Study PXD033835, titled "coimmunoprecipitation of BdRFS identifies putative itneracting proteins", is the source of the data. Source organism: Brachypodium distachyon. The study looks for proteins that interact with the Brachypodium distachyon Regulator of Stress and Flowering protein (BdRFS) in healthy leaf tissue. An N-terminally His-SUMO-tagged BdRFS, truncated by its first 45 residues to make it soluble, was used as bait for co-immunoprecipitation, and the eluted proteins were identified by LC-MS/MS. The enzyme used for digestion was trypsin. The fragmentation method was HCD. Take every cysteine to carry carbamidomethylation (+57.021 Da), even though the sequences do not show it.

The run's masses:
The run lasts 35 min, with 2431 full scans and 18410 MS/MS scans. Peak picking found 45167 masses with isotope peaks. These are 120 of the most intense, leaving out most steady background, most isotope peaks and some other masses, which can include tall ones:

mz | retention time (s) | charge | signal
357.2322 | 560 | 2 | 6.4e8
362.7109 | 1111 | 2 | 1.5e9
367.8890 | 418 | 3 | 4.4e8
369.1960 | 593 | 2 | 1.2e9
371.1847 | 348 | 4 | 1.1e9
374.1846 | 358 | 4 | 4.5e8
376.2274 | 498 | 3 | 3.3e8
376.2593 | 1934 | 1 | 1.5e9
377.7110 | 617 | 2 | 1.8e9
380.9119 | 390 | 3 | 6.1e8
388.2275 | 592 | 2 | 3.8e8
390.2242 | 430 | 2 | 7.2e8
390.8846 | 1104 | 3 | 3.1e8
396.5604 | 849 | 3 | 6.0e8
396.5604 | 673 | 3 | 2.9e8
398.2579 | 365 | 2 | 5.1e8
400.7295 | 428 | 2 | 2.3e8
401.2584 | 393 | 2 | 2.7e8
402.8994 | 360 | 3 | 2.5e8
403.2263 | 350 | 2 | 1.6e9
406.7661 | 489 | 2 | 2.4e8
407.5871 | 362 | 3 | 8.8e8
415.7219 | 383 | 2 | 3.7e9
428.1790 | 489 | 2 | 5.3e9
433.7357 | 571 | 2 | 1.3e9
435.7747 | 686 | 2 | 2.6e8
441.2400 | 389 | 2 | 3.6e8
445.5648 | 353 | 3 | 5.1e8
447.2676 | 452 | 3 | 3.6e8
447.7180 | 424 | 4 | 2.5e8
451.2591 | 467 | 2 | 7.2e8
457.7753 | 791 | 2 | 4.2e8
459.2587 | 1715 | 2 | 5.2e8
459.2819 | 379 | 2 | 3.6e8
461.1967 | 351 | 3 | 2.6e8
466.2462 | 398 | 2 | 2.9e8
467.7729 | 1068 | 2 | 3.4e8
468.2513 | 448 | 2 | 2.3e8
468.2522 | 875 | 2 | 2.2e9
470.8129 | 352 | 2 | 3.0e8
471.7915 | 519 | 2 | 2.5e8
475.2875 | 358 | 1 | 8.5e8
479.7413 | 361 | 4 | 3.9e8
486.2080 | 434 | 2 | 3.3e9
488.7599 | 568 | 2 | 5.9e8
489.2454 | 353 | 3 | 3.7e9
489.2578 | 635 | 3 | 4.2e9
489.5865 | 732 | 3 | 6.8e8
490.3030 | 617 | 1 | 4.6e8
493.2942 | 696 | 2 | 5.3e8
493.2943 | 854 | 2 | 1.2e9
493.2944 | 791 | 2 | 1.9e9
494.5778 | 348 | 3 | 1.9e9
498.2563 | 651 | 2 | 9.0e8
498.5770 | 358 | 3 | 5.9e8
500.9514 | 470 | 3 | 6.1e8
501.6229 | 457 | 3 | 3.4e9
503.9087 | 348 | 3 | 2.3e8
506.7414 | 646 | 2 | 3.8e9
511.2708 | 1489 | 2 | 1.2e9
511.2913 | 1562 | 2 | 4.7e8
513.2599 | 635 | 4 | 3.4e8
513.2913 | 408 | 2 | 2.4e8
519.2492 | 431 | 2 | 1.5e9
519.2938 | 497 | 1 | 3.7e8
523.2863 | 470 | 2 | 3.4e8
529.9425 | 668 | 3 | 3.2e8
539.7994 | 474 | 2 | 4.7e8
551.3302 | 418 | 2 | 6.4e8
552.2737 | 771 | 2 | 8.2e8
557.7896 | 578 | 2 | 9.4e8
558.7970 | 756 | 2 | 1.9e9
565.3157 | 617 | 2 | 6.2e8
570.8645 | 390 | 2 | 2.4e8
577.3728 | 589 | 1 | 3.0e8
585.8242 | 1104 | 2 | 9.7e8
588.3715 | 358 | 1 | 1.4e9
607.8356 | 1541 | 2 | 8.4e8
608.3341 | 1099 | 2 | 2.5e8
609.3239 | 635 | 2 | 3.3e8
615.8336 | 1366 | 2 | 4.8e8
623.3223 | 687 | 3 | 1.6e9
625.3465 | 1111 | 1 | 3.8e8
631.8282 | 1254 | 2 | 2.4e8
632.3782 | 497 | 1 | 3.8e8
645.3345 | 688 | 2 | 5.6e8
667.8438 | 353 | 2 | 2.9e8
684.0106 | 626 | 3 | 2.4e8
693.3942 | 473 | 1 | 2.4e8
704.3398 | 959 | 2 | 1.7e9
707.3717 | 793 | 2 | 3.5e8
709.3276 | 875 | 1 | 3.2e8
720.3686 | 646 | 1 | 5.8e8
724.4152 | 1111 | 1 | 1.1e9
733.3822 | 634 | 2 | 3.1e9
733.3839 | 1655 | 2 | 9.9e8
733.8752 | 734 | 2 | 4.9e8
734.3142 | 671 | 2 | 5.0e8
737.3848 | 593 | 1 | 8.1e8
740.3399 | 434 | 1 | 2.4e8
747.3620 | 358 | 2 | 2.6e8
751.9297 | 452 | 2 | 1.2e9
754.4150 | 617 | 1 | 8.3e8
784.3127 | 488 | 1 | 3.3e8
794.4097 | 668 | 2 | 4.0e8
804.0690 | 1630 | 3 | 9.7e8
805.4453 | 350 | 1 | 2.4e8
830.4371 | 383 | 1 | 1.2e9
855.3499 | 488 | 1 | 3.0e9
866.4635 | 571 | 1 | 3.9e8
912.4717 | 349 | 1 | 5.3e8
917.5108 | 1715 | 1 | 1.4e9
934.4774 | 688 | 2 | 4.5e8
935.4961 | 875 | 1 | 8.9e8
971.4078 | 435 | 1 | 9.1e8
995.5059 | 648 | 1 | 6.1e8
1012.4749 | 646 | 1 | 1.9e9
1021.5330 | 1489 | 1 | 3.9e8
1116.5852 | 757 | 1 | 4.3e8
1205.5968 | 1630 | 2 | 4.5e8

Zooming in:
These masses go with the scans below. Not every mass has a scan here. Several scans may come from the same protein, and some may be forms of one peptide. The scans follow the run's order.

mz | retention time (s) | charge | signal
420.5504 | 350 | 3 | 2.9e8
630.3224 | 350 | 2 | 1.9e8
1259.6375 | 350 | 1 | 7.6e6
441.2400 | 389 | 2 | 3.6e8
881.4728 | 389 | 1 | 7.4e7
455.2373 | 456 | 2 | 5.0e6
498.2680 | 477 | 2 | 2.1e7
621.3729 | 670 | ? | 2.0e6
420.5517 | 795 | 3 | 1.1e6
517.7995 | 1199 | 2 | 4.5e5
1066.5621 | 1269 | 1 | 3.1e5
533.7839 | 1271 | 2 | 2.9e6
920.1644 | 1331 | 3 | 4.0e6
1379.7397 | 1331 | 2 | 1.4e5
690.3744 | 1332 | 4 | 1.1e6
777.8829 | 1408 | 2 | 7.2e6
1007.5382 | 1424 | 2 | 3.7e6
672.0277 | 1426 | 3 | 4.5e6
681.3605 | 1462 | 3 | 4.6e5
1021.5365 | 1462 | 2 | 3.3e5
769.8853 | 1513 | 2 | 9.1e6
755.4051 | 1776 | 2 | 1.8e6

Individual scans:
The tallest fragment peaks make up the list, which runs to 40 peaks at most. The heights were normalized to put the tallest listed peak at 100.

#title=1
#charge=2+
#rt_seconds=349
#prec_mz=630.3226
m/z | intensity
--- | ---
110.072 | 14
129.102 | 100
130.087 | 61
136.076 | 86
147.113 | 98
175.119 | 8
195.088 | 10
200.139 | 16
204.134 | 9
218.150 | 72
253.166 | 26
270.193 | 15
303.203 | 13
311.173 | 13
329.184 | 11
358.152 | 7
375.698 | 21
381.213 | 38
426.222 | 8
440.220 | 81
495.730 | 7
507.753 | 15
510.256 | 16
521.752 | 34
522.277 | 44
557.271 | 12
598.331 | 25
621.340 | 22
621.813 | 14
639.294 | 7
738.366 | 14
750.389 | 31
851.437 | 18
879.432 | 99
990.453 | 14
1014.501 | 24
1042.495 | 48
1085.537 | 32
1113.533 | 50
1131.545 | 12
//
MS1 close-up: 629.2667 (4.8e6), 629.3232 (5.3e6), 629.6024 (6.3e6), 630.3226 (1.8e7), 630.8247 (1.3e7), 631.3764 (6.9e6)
Peptide call: LRHDVEEYAK (confidence 99%)
Annotated peaks: 147.113 [y1] | 218.150 [y2] | 381.213 [y3] | 510.256 [y4] | 639.294 [y5] | 738.366 [y6] | 990.453 [y8] | 495.730 [y8^2+] | 270.193 [b2] | 522.277 [b4] | 621.340 [b5] | 311.173 [b5^2+] | 750.389 [b6] | 375.698 [b6^2+] | 879.432 [b7] | 440.220 [b7^2+] | 1042.495 [b8] | 521.752 [b8^2+] | 1113.533 [b9] | 557.271 [b9^2+] | 129.102 [y1-H2O] | 130.087 [y1-NH3] | 200.139 [y2-H2O] | 253.166 [b2-NH3] | 851.437 [a7] | 1014.501 [a8] | 1085.537 [a9] | 621.813 [precursor-NH3^2+] | 110.072 [immonium H] | 136.076 [immonium Y]

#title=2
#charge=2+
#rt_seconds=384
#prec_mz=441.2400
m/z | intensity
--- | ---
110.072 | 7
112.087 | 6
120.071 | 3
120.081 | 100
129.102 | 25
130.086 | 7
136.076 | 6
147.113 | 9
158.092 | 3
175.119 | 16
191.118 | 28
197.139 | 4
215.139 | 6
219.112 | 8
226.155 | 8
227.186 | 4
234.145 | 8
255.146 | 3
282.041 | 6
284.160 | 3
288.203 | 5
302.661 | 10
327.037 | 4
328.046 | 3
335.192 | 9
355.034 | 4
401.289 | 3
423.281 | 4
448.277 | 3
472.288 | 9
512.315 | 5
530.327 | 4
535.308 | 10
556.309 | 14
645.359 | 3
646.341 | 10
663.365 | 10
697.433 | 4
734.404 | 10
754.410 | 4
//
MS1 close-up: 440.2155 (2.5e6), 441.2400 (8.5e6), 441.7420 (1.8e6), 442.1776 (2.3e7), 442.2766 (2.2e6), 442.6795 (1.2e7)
Peptide call: FAQSLTSK (confidence 99%)
Annotated peaks: 147.113 [y1] | 234.145 [y2] | 335.192 [y3] | 448.277 [y4] | 535.308 [y5] | 663.365 [y6] | 734.404 [y7] | 219.112 [b2] | 129.102 [y1-H2O] | 130.086 [y1-NH3] | 645.359 [y6-H2O] | 646.341 [y6-NH3] | 191.118 [a2] | 215.139 [LT internal] | 120.081 [immonium F]

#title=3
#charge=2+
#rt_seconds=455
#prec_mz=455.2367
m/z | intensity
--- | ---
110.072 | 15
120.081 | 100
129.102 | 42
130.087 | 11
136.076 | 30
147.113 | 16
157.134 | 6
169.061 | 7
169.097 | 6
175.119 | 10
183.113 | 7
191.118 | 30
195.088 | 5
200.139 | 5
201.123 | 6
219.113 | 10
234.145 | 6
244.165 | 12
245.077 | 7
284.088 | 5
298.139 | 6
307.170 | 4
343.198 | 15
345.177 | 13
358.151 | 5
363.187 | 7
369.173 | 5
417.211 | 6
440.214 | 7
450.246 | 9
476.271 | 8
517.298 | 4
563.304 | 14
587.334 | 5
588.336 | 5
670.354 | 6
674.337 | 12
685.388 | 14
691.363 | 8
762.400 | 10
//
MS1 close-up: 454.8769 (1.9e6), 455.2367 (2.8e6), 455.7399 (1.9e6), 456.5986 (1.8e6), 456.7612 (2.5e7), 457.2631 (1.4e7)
Relative to scan 2, this peptide measures about 27.99 Da heavier. Shared peaks include scan 2's b2, y1 and y2. Shifted by that mass: that scan's y3 to 363.187, y4 to 476.271, y5 to 563.304, y6 to 691.363, y7 to 762.400.
Peptide call: FAQSLT[Formyl]SK (confidence 80%); alternatively FAQSLTS[Formyl]K (confidence 5%)
Annotated peaks under the best match: 147.113 [y1] | 234.145 [y2] | 363.187 [y3] | 476.271 [y4] | 563.304 [y5] | 691.363 [y6] | 762.400 [y7] | 219.113 [b2] | 129.102 [y1-H2O] | 130.087 [y1-NH3] | 345.177 [y3-H2O] | 674.337 [y6-NH3] | 191.118 [a2] | 183.113 [SL-H2O internal] | 201.123 [SL internal] | 120.081 [immonium F]

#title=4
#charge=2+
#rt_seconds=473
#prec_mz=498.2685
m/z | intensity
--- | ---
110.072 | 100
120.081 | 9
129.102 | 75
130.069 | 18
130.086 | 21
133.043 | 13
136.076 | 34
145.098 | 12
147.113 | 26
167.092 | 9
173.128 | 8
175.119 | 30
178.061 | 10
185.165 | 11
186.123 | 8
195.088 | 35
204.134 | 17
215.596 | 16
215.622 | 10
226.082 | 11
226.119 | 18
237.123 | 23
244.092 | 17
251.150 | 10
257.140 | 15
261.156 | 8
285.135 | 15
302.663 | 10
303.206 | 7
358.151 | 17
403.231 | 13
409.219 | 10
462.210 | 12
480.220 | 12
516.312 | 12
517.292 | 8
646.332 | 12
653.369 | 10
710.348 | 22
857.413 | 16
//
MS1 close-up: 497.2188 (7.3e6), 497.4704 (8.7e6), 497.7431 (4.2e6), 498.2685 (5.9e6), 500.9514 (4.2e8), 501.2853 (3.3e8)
Peptide call: ENVHIAANK (confidence 99%)
Annotated peaks: 147.113 [y1] | 261.156 [y2] | 403.231 [y4] | 516.312 [y5] | 653.369 [y6] | 244.092 [b2] | 480.220 [b4] | 129.102 [y1-H2O] | 130.086 [y1-NH3] | 226.082 [b2-H2O] | 462.210 [b4-H2O] | 646.332 [b6-H2O] | 110.072 [immonium H]

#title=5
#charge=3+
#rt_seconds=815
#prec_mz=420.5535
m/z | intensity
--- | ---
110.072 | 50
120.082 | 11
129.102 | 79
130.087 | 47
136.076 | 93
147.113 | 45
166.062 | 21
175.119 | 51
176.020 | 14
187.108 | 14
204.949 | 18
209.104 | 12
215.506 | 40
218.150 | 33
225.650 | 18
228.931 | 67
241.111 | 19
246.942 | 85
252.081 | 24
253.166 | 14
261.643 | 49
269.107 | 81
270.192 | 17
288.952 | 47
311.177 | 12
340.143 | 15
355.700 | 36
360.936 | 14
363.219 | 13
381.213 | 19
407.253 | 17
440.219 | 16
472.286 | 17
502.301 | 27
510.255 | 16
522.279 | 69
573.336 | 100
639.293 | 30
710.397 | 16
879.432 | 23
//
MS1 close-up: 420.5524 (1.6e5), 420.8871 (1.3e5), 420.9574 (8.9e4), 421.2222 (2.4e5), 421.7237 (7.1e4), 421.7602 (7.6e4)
The same neutral mass as scan 1, at another charge, but 8 min later. Shared peaks include that scan's b5^2+, b7, b7^2+, y1, y2, y3, y4 and y5.
Peptide call: LRHDVEEYAK (confidence 99%)
Annotated peaks: 147.113 [y1] | 218.150 [y2] | 381.213 [y3] | 510.255 [y4] | 639.293 [y5] | 270.192 [b2] | 407.253 [b3] | 522.279 [b4] | 261.643 [b4^2+] | 311.177 [b5^2+] | 879.432 [b7] | 440.219 [b7^2+] | 129.102 [y1-H2O] | 130.087 [y1-NH3] | 253.166 [b2-NH3] | 110.072 [immonium H] | 136.076 [immonium Y]

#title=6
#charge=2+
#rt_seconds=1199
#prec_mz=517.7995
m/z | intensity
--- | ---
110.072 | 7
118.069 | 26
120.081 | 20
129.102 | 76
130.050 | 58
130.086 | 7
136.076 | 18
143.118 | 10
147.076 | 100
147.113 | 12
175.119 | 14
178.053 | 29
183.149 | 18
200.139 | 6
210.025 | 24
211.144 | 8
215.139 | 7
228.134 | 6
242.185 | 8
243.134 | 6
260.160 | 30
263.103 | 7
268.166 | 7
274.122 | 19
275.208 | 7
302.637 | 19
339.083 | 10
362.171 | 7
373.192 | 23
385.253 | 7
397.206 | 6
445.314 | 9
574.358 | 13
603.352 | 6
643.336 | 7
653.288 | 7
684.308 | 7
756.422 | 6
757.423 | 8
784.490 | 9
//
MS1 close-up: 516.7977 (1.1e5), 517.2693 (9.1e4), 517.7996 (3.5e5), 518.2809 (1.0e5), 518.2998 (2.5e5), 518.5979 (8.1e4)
Peptide call: LKDFVATLQ (confidence 98%)
Annotated peaks: 147.076 [y1] | 260.160 [y2] | 242.185 [b2] | 603.352 [b5] | 130.050 [y1-NH3] | 243.134 [y2-NH3] | 757.423 [b7-H2O] | 362.171 [DFV internal] | 120.081 [immonium F]

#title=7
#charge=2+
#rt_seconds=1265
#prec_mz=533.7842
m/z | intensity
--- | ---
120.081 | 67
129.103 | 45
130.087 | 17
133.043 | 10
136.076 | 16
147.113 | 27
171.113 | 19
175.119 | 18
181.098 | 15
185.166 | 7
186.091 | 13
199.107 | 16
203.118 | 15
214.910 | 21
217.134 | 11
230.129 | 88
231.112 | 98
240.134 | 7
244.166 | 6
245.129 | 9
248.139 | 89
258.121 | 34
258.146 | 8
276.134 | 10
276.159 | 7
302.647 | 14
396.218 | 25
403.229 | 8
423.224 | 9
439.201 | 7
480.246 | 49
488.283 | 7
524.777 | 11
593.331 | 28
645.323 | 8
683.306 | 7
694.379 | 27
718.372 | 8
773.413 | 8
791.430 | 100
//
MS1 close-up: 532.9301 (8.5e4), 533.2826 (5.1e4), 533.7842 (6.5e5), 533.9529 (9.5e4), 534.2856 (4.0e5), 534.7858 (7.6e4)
Peptide call: QFPTIGFEK (confidence 99%)
Annotated peaks: 147.113 [y1] | 276.159 [y2] | 423.224 [y3] | 480.246 [y4] | 593.331 [y5] | 694.379 [y6] | 791.430 [y7] | 396.218 [y7^2+] | 276.134 [b2] | 129.103 [y1-H2O] | 130.087 [y1-NH3] | 258.146 [y2-H2O] | 258.121 [b2-H2O] | 248.139 [a2] | 524.777 [precursor-H2O^2+] | 171.113 [IG internal] | 181.098 [PT-H2O internal] | 199.107 [PT internal] | 217.134 [FP-CO internal] | 245.129 [FP internal] | 645.323 [PTIGFE internal] | 120.081 [immonium F]

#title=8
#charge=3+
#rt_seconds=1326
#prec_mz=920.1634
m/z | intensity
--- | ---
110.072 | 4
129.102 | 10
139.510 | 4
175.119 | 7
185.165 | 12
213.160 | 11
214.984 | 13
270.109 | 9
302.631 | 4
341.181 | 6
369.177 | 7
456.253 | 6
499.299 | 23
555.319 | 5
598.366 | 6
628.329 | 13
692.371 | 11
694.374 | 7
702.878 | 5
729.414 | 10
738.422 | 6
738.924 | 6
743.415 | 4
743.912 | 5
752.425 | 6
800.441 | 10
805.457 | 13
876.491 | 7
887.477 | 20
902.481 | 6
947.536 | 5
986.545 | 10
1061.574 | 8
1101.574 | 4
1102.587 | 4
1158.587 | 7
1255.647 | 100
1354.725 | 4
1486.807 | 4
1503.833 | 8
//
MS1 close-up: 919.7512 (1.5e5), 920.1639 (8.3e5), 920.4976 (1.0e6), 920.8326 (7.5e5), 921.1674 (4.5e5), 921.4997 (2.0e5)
Peptide call: VLENVHIAANKNTVPGDVSAMVPGGIR (confidence 99%)
Annotated peaks: 175.119 [y1] | 499.299 [y5] | 598.366 [y6] | 729.414 [y7] | 800.441 [y8] | 887.477 [y9] | 986.545 [y10] | 1101.574 [y11] | 1158.587 [y12] | 1255.647 [y13] | 628.329 [y13^2+] | 1354.725 [y14] | 1102.587 [y22^2+] | 213.160 [b2] | 456.253 [b4] | 555.319 [b5] | 692.371 [b6] | 805.457 [b7] | 876.491 [b8] | 947.536 [b9] | 1061.574 [b10] | 702.878 [b13^2+] | 1503.833 [b14] | 752.425 [b14^2+] | 694.374 [b13-NH3^2+] | 1486.807 [b14-NH3] | 743.415 [b14-H2O^2+] | 743.912 [b14-NH3^2+] | 185.165 [a2] | 270.109 [PGD internal] | 369.177 [VPGD internal] | 110.072 [immonium H]

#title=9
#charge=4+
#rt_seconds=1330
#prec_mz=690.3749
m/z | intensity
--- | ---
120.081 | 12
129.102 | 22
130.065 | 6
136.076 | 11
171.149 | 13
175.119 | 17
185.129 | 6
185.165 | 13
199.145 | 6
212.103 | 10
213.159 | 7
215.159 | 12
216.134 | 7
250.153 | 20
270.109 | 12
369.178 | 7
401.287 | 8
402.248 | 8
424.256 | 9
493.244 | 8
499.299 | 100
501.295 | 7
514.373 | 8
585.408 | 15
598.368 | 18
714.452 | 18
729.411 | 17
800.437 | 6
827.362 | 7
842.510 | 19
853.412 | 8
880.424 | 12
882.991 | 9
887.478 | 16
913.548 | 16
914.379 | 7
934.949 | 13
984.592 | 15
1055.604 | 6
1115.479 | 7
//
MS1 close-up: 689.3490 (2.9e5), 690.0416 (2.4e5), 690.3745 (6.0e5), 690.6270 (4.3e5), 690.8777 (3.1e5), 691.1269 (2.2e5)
Same neutral mass as scan 8, at another charge and at about the same time. Recurring here: scan 8's b2, y1, y5, y6, y7 and y9.
Peptide call: VLENVHIAANKNTVPGDVSAMVPGGIR (confidence 90%)
Annotated peaks: 175.119 [y1] | 402.248 [y4] | 499.299 [y5] | 250.153 [y5^2+] | 598.368 [y6] | 729.411 [y7] | 887.478 [y9] | 213.159 [b2] | 185.165 [a2] | 185.129 [IA internal] | 212.103 [PGG internal] | 270.109 [PGD internal] | 369.178 [VPGD internal]

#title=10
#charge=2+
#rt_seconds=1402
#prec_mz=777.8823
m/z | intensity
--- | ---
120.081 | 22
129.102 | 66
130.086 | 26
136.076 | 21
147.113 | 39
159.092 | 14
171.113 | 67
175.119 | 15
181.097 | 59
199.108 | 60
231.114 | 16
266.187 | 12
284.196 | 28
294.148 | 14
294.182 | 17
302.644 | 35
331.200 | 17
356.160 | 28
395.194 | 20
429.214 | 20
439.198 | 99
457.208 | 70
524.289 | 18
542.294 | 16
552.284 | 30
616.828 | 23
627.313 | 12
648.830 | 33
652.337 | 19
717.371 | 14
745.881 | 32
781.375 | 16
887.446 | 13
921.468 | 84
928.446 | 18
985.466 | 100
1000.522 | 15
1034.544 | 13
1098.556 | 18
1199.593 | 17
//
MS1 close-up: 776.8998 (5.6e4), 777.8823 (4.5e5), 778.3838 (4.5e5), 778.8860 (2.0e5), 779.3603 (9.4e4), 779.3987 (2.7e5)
Peptide call: [Gln->pyro-Glu]-QFPTIGFEKETM[Oxidation]K (confidence 99%)
Annotated peaks: 147.113 [y1] | 294.148 [y2] | 395.194 [y3] | 652.337 [y5] | 781.375 [y6] | 928.446 [y7] | 985.466 [y8] | 1098.556 [y9] | 1199.593 [y10] | 648.830 [y11^2+] | 356.160 [b3] | 457.208 [b4] | 627.313 [b6] | 129.102 [y1-H2O] | 130.086 [y1-NH3] | 331.200 [y3-CH4SO] | 921.468 [y8-CH4SO] | 616.828 [y11-CH4SO^2+] | 439.198 [b4-H2O] | 552.284 [b5-H2O] | 231.114 [a2] | 429.214 [a4] | 745.881 [precursor-CH4SO^2+] | 171.113 [IG internal] | 181.097 [PT-H2O internal] | 199.108 [PT internal] | 120.081 [immonium F]

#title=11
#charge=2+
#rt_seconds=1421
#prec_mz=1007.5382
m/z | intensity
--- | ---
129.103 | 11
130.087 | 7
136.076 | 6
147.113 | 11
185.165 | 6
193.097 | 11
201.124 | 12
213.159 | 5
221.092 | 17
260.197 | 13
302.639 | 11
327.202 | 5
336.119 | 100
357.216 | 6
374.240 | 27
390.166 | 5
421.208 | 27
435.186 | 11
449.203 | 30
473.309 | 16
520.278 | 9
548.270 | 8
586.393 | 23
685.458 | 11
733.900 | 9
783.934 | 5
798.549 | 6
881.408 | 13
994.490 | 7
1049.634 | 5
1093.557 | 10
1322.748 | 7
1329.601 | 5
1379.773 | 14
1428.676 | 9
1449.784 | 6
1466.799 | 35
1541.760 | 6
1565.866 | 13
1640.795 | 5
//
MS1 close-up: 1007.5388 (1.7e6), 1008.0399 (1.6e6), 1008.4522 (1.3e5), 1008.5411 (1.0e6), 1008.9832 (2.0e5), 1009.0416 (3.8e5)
Peptide call: GYDIVSGGTDNHLVLVNLK (confidence 99%)
Annotated peaks: 147.113 [y1] | 260.197 [y2] | 374.240 [y3] | 473.309 [y4] | 586.393 [y5] | 685.458 [y6] | 798.549 [y7] | 1322.748 [y12] | 1379.773 [y13] | 1466.799 [y14] | 733.900 [y14^2+] | 1565.866 [y15] | 221.092 [b2] | 336.119 [b3] | 449.203 [b4] | 548.270 [b5] | 1329.601 [b13] | 1428.676 [b14] | 1541.760 [b15] | 129.103 [y1-H2O] | 130.087 [y1-NH3] | 357.216 [y3-NH3] | 1449.784 [y14-NH3] | 193.097 [a2] | 421.208 [a4] | 520.278 [a5] | 185.165 [IV-CO internal] | 213.159 [IV internal] | 327.202 [LVN internal] | 136.076 [immonium Y]

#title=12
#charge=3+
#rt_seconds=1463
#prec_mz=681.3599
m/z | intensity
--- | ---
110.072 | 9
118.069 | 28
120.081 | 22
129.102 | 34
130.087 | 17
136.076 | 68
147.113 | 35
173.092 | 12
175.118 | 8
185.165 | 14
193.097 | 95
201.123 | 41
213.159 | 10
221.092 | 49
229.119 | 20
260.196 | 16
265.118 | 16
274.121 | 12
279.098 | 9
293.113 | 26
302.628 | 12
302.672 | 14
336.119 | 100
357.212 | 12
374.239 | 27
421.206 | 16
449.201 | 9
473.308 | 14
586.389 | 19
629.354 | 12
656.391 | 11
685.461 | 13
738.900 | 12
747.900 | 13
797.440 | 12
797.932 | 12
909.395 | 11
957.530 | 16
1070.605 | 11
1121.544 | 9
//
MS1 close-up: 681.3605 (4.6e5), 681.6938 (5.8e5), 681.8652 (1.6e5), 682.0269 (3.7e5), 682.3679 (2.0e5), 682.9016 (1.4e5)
Relative to scan 11, the neutral mass is about 28.00 Da heavier. Shared peaks include scan 11's b3, b4, y1, y2, y3, y4, y5 and y6. Shifted by that mass, divided by the ion's charge: that scan's y14^2+ to 747.900.
Peptide call: GYDIVS[Formyl]GGTDNHLVLVNLK (confidence 55%); alternatively GYDIVSGGT[Formyl]DNHLVLVNLK (confidence 30%)
Annotated peaks under the best match: 147.113 [y1] | 260.196 [y2] | 374.239 [y3] | 473.308 [y4] | 586.389 [y5] | 685.461 [y6] | 747.900 [y14^2+] | 797.440 [y15^2+] | 221.092 [b2] | 336.119 [b3] | 449.201 [b4] | 129.102 [y1-H2O] | 130.087 [y1-NH3] | 357.212 [y3-NH3] | 738.900 [y14-H2O^2+] | 193.097 [a2] | 421.206 [a4] | 185.165 [IV-CO internal] | 201.123 [DI-CO internal] | 213.159 [IV internal] | 229.119 [DI internal] | 279.098 [YD internal] | 110.072 [immonium H] | 136.076 [immonium Y]

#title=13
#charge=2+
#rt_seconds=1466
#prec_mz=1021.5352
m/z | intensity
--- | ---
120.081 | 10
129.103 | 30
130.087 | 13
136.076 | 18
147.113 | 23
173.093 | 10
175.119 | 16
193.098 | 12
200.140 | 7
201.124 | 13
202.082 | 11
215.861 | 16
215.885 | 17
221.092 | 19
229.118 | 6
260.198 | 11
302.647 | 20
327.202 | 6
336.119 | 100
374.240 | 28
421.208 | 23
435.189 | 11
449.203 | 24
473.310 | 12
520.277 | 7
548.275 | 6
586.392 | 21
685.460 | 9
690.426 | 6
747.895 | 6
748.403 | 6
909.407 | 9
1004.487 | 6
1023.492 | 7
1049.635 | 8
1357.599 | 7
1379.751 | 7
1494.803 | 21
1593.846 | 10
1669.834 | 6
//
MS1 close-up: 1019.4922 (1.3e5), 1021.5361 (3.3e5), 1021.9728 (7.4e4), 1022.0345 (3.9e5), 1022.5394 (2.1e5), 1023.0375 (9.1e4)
Against scan 11, this peptide measures about 27.99 Da heavier. Recurring here: scan 11's b5, y1, y2, y3, y4, y5, y6 and y13. Moved by the same mass, divided by the ion's charge: scan 11's b13 to 1357.599, y14 to 1494.803, y14^2+ to 747.895, y15 to 1593.846.
Peptide call: GYDIVS[Formyl]GGTDNHLVLVNLK (confidence 85%)
Annotated peaks: 147.113 [y1] | 260.198 [y2] | 374.240 [y3] | 473.310 [y4] | 586.392 [y5] | 685.460 [y6] | 1049.635 [y9] | 1379.751 [y13] | 1494.803 [y14] | 747.895 [y14^2+] | 1593.846 [y15] | 221.092 [b2] | 336.119 [b3] | 449.203 [b4] | 548.275 [b5] | 1357.599 [b13] | 129.103 [y1-H2O] | 130.087 [y1-NH3] | 193.098 [a2] | 421.208 [a4] | 520.277 [a5] | 201.124 [DI-CO internal] | 229.118 [DI internal] | 327.202 [LVN internal] | 136.076 [immonium Y] | 748.403 [y14^2+ M+1]

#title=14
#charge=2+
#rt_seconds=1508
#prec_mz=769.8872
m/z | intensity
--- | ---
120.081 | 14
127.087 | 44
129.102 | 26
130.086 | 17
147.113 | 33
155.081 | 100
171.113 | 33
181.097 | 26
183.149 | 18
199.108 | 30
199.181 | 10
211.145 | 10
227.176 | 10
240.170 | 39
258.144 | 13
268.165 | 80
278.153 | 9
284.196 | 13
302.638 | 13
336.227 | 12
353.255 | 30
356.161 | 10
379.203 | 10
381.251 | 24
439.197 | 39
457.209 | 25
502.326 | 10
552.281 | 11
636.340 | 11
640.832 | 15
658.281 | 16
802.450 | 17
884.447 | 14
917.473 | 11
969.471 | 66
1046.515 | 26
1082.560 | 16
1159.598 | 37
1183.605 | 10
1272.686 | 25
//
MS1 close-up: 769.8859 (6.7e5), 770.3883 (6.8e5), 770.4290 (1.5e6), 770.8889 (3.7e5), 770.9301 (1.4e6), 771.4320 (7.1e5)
Compared with scan 10, this peptide measures about 15.99 Da lighter. Recurring here: that scan's b3, b4 and y1. Moved by the same mass: that scan's y2 to 278.153, y3 to 379.203, y5 to 636.340, y8 to 969.471, y9 to 1082.560.
Peptide call: [Gln->pyro-Glu]-QFPTIGFEKETMK (confidence 99%)
Annotated peaks: 147.113 [y1] | 278.153 [y2] | 379.203 [y3] | 636.340 [y5] | 969.471 [y8] | 1082.560 [y9] | 1183.605 [y10] | 640.832 [y11^2+] | 356.161 [b3] | 457.209 [b4] | 129.102 [y1-H2O] | 130.086 [y1-NH3] | 439.197 [b4-H2O] | 552.281 [b5-H2O] | 120.081 [immonium F]

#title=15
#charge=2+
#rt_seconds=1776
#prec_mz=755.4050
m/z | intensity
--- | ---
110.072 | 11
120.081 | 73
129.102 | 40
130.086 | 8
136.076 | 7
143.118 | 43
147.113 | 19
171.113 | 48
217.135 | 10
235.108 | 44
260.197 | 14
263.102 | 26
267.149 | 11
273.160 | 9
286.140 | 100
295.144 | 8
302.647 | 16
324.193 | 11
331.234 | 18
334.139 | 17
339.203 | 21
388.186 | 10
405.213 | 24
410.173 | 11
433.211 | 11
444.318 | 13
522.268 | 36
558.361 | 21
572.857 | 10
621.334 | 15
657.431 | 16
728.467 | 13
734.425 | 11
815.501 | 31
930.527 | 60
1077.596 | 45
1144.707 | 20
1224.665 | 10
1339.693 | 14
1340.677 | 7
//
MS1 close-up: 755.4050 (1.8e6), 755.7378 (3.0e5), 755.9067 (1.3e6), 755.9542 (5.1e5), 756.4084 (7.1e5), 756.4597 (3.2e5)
Peptide call: VADFFDSAVNLALK (confidence 99%)
Annotated peaks: 147.113 [y1] | 260.197 [y2] | 331.234 [y3] | 444.318 [y4] | 558.361 [y5] | 657.431 [y6] | 728.467 [y7] | 815.501 [y8] | 930.527 [y9] | 1077.596 [y10] | 1224.665 [y11] | 1339.693 [y12] | 171.113 [b2] | 286.140 [b3] | 433.211 [b4] | 129.102 [y1-H2O] | 130.086 [y1-NH3] | 143.118 [a2] | 405.213 [a4] | 235.108 [DF-CO internal] | 263.102 [DF internal] | 267.149 [FF-CO internal] | 295.144 [FF internal] | 334.139 [ADF internal] | 410.173 [DFF internal] | 120.081 [immonium F]

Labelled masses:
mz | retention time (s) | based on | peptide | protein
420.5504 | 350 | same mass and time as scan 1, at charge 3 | LRHDVEEYAK | Serine hydroxymethyltransferase (I1GNI8)
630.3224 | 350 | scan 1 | LRHDVEEYAK | Serine hydroxymethyltransferase (I1GNI8)
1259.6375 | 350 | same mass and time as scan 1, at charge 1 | LRHDVEEYAK | Serine hydroxymethyltransferase (I1GNI8)
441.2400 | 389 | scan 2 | FAQSLTSK | Serine hydroxymethyltransferase (I1GNI8)
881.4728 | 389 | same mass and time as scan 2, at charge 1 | FAQSLTSK | Serine hydroxymethyltransferase (I1GNI8)
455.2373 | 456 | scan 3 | FAQSLT[Formyl]SK (site uncertain) | Serine hydroxymethyltransferase (I1GNI8)
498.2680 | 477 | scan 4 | ENVHIAANK | Serine hydroxymethyltransferase (I1GNI8)
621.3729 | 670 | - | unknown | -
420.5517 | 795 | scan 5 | LRHDVEEYAK | Serine hydroxymethyltransferase (I1GNI8)
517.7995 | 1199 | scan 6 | LKDFVATLQ | Serine hydroxymethyltransferase (I1GNI8)
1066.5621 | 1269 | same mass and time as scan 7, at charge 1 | QFPTIGFEK | Serine hydroxymethyltransferase (I1GNI8)
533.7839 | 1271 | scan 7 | QFPTIGFEK | Serine hydroxymethyltransferase (I1GNI8)
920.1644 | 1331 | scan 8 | VLENVHIAANKNTVPGDVSAMVPGGIR | Serine hydroxymethyltransferase (I1GNI8)
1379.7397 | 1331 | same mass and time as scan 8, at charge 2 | VLENVHIAANKNTVPGDVSAMVPGGIR | Serine hydroxymethyltransferase (I1GNI8)
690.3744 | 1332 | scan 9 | VLENVHIAANKNTVPGDVSAMVPGGIR | Serine hydroxymethyltransferase (I1GNI8)
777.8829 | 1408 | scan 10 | [Gln->pyro-Glu]-QFPTIGFEKETM[Oxidation]K | Serine hydroxymethyltransferase (I1GNI8)
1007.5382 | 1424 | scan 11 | GYDIVSGGTDNHLVLVNLK | Serine hydroxymethyltransferase (I1GNI8)
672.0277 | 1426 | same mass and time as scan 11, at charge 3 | GYDIVSGGTDNHLVLVNLK | Serine hydroxymethyltransferase (I1GNI8)
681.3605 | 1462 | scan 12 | GYDIVS[Formyl]GGTDNHLVLVNLK (site uncertain) | Serine hydroxymethyltransferase (I1GNI8)
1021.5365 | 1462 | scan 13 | GYDIVS[Formyl]GGTDNHLVLVNLK | Serine hydroxymethyltransferase (I1GNI8)
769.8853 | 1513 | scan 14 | [Gln->pyro-Glu]-QFPTIGFEKETMK | Serine hydroxymethyltransferase (I1GNI8)
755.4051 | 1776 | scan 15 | VADFFDSAVNLALK | Serine hydroxymethyltransferase (I1GNI8)

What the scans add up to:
- Scans 1, 2, 3, 4, 5, 6, 7, 8, 9, 10, 11, 12, 13, 14 and 15: 9 peptides of Serine hydroxymethyltransferase (LOC100843106, I1GNI8). These scans cover residues 362-388, 400-426, 445-458, 469-477 and 489-511 of its 514 residues.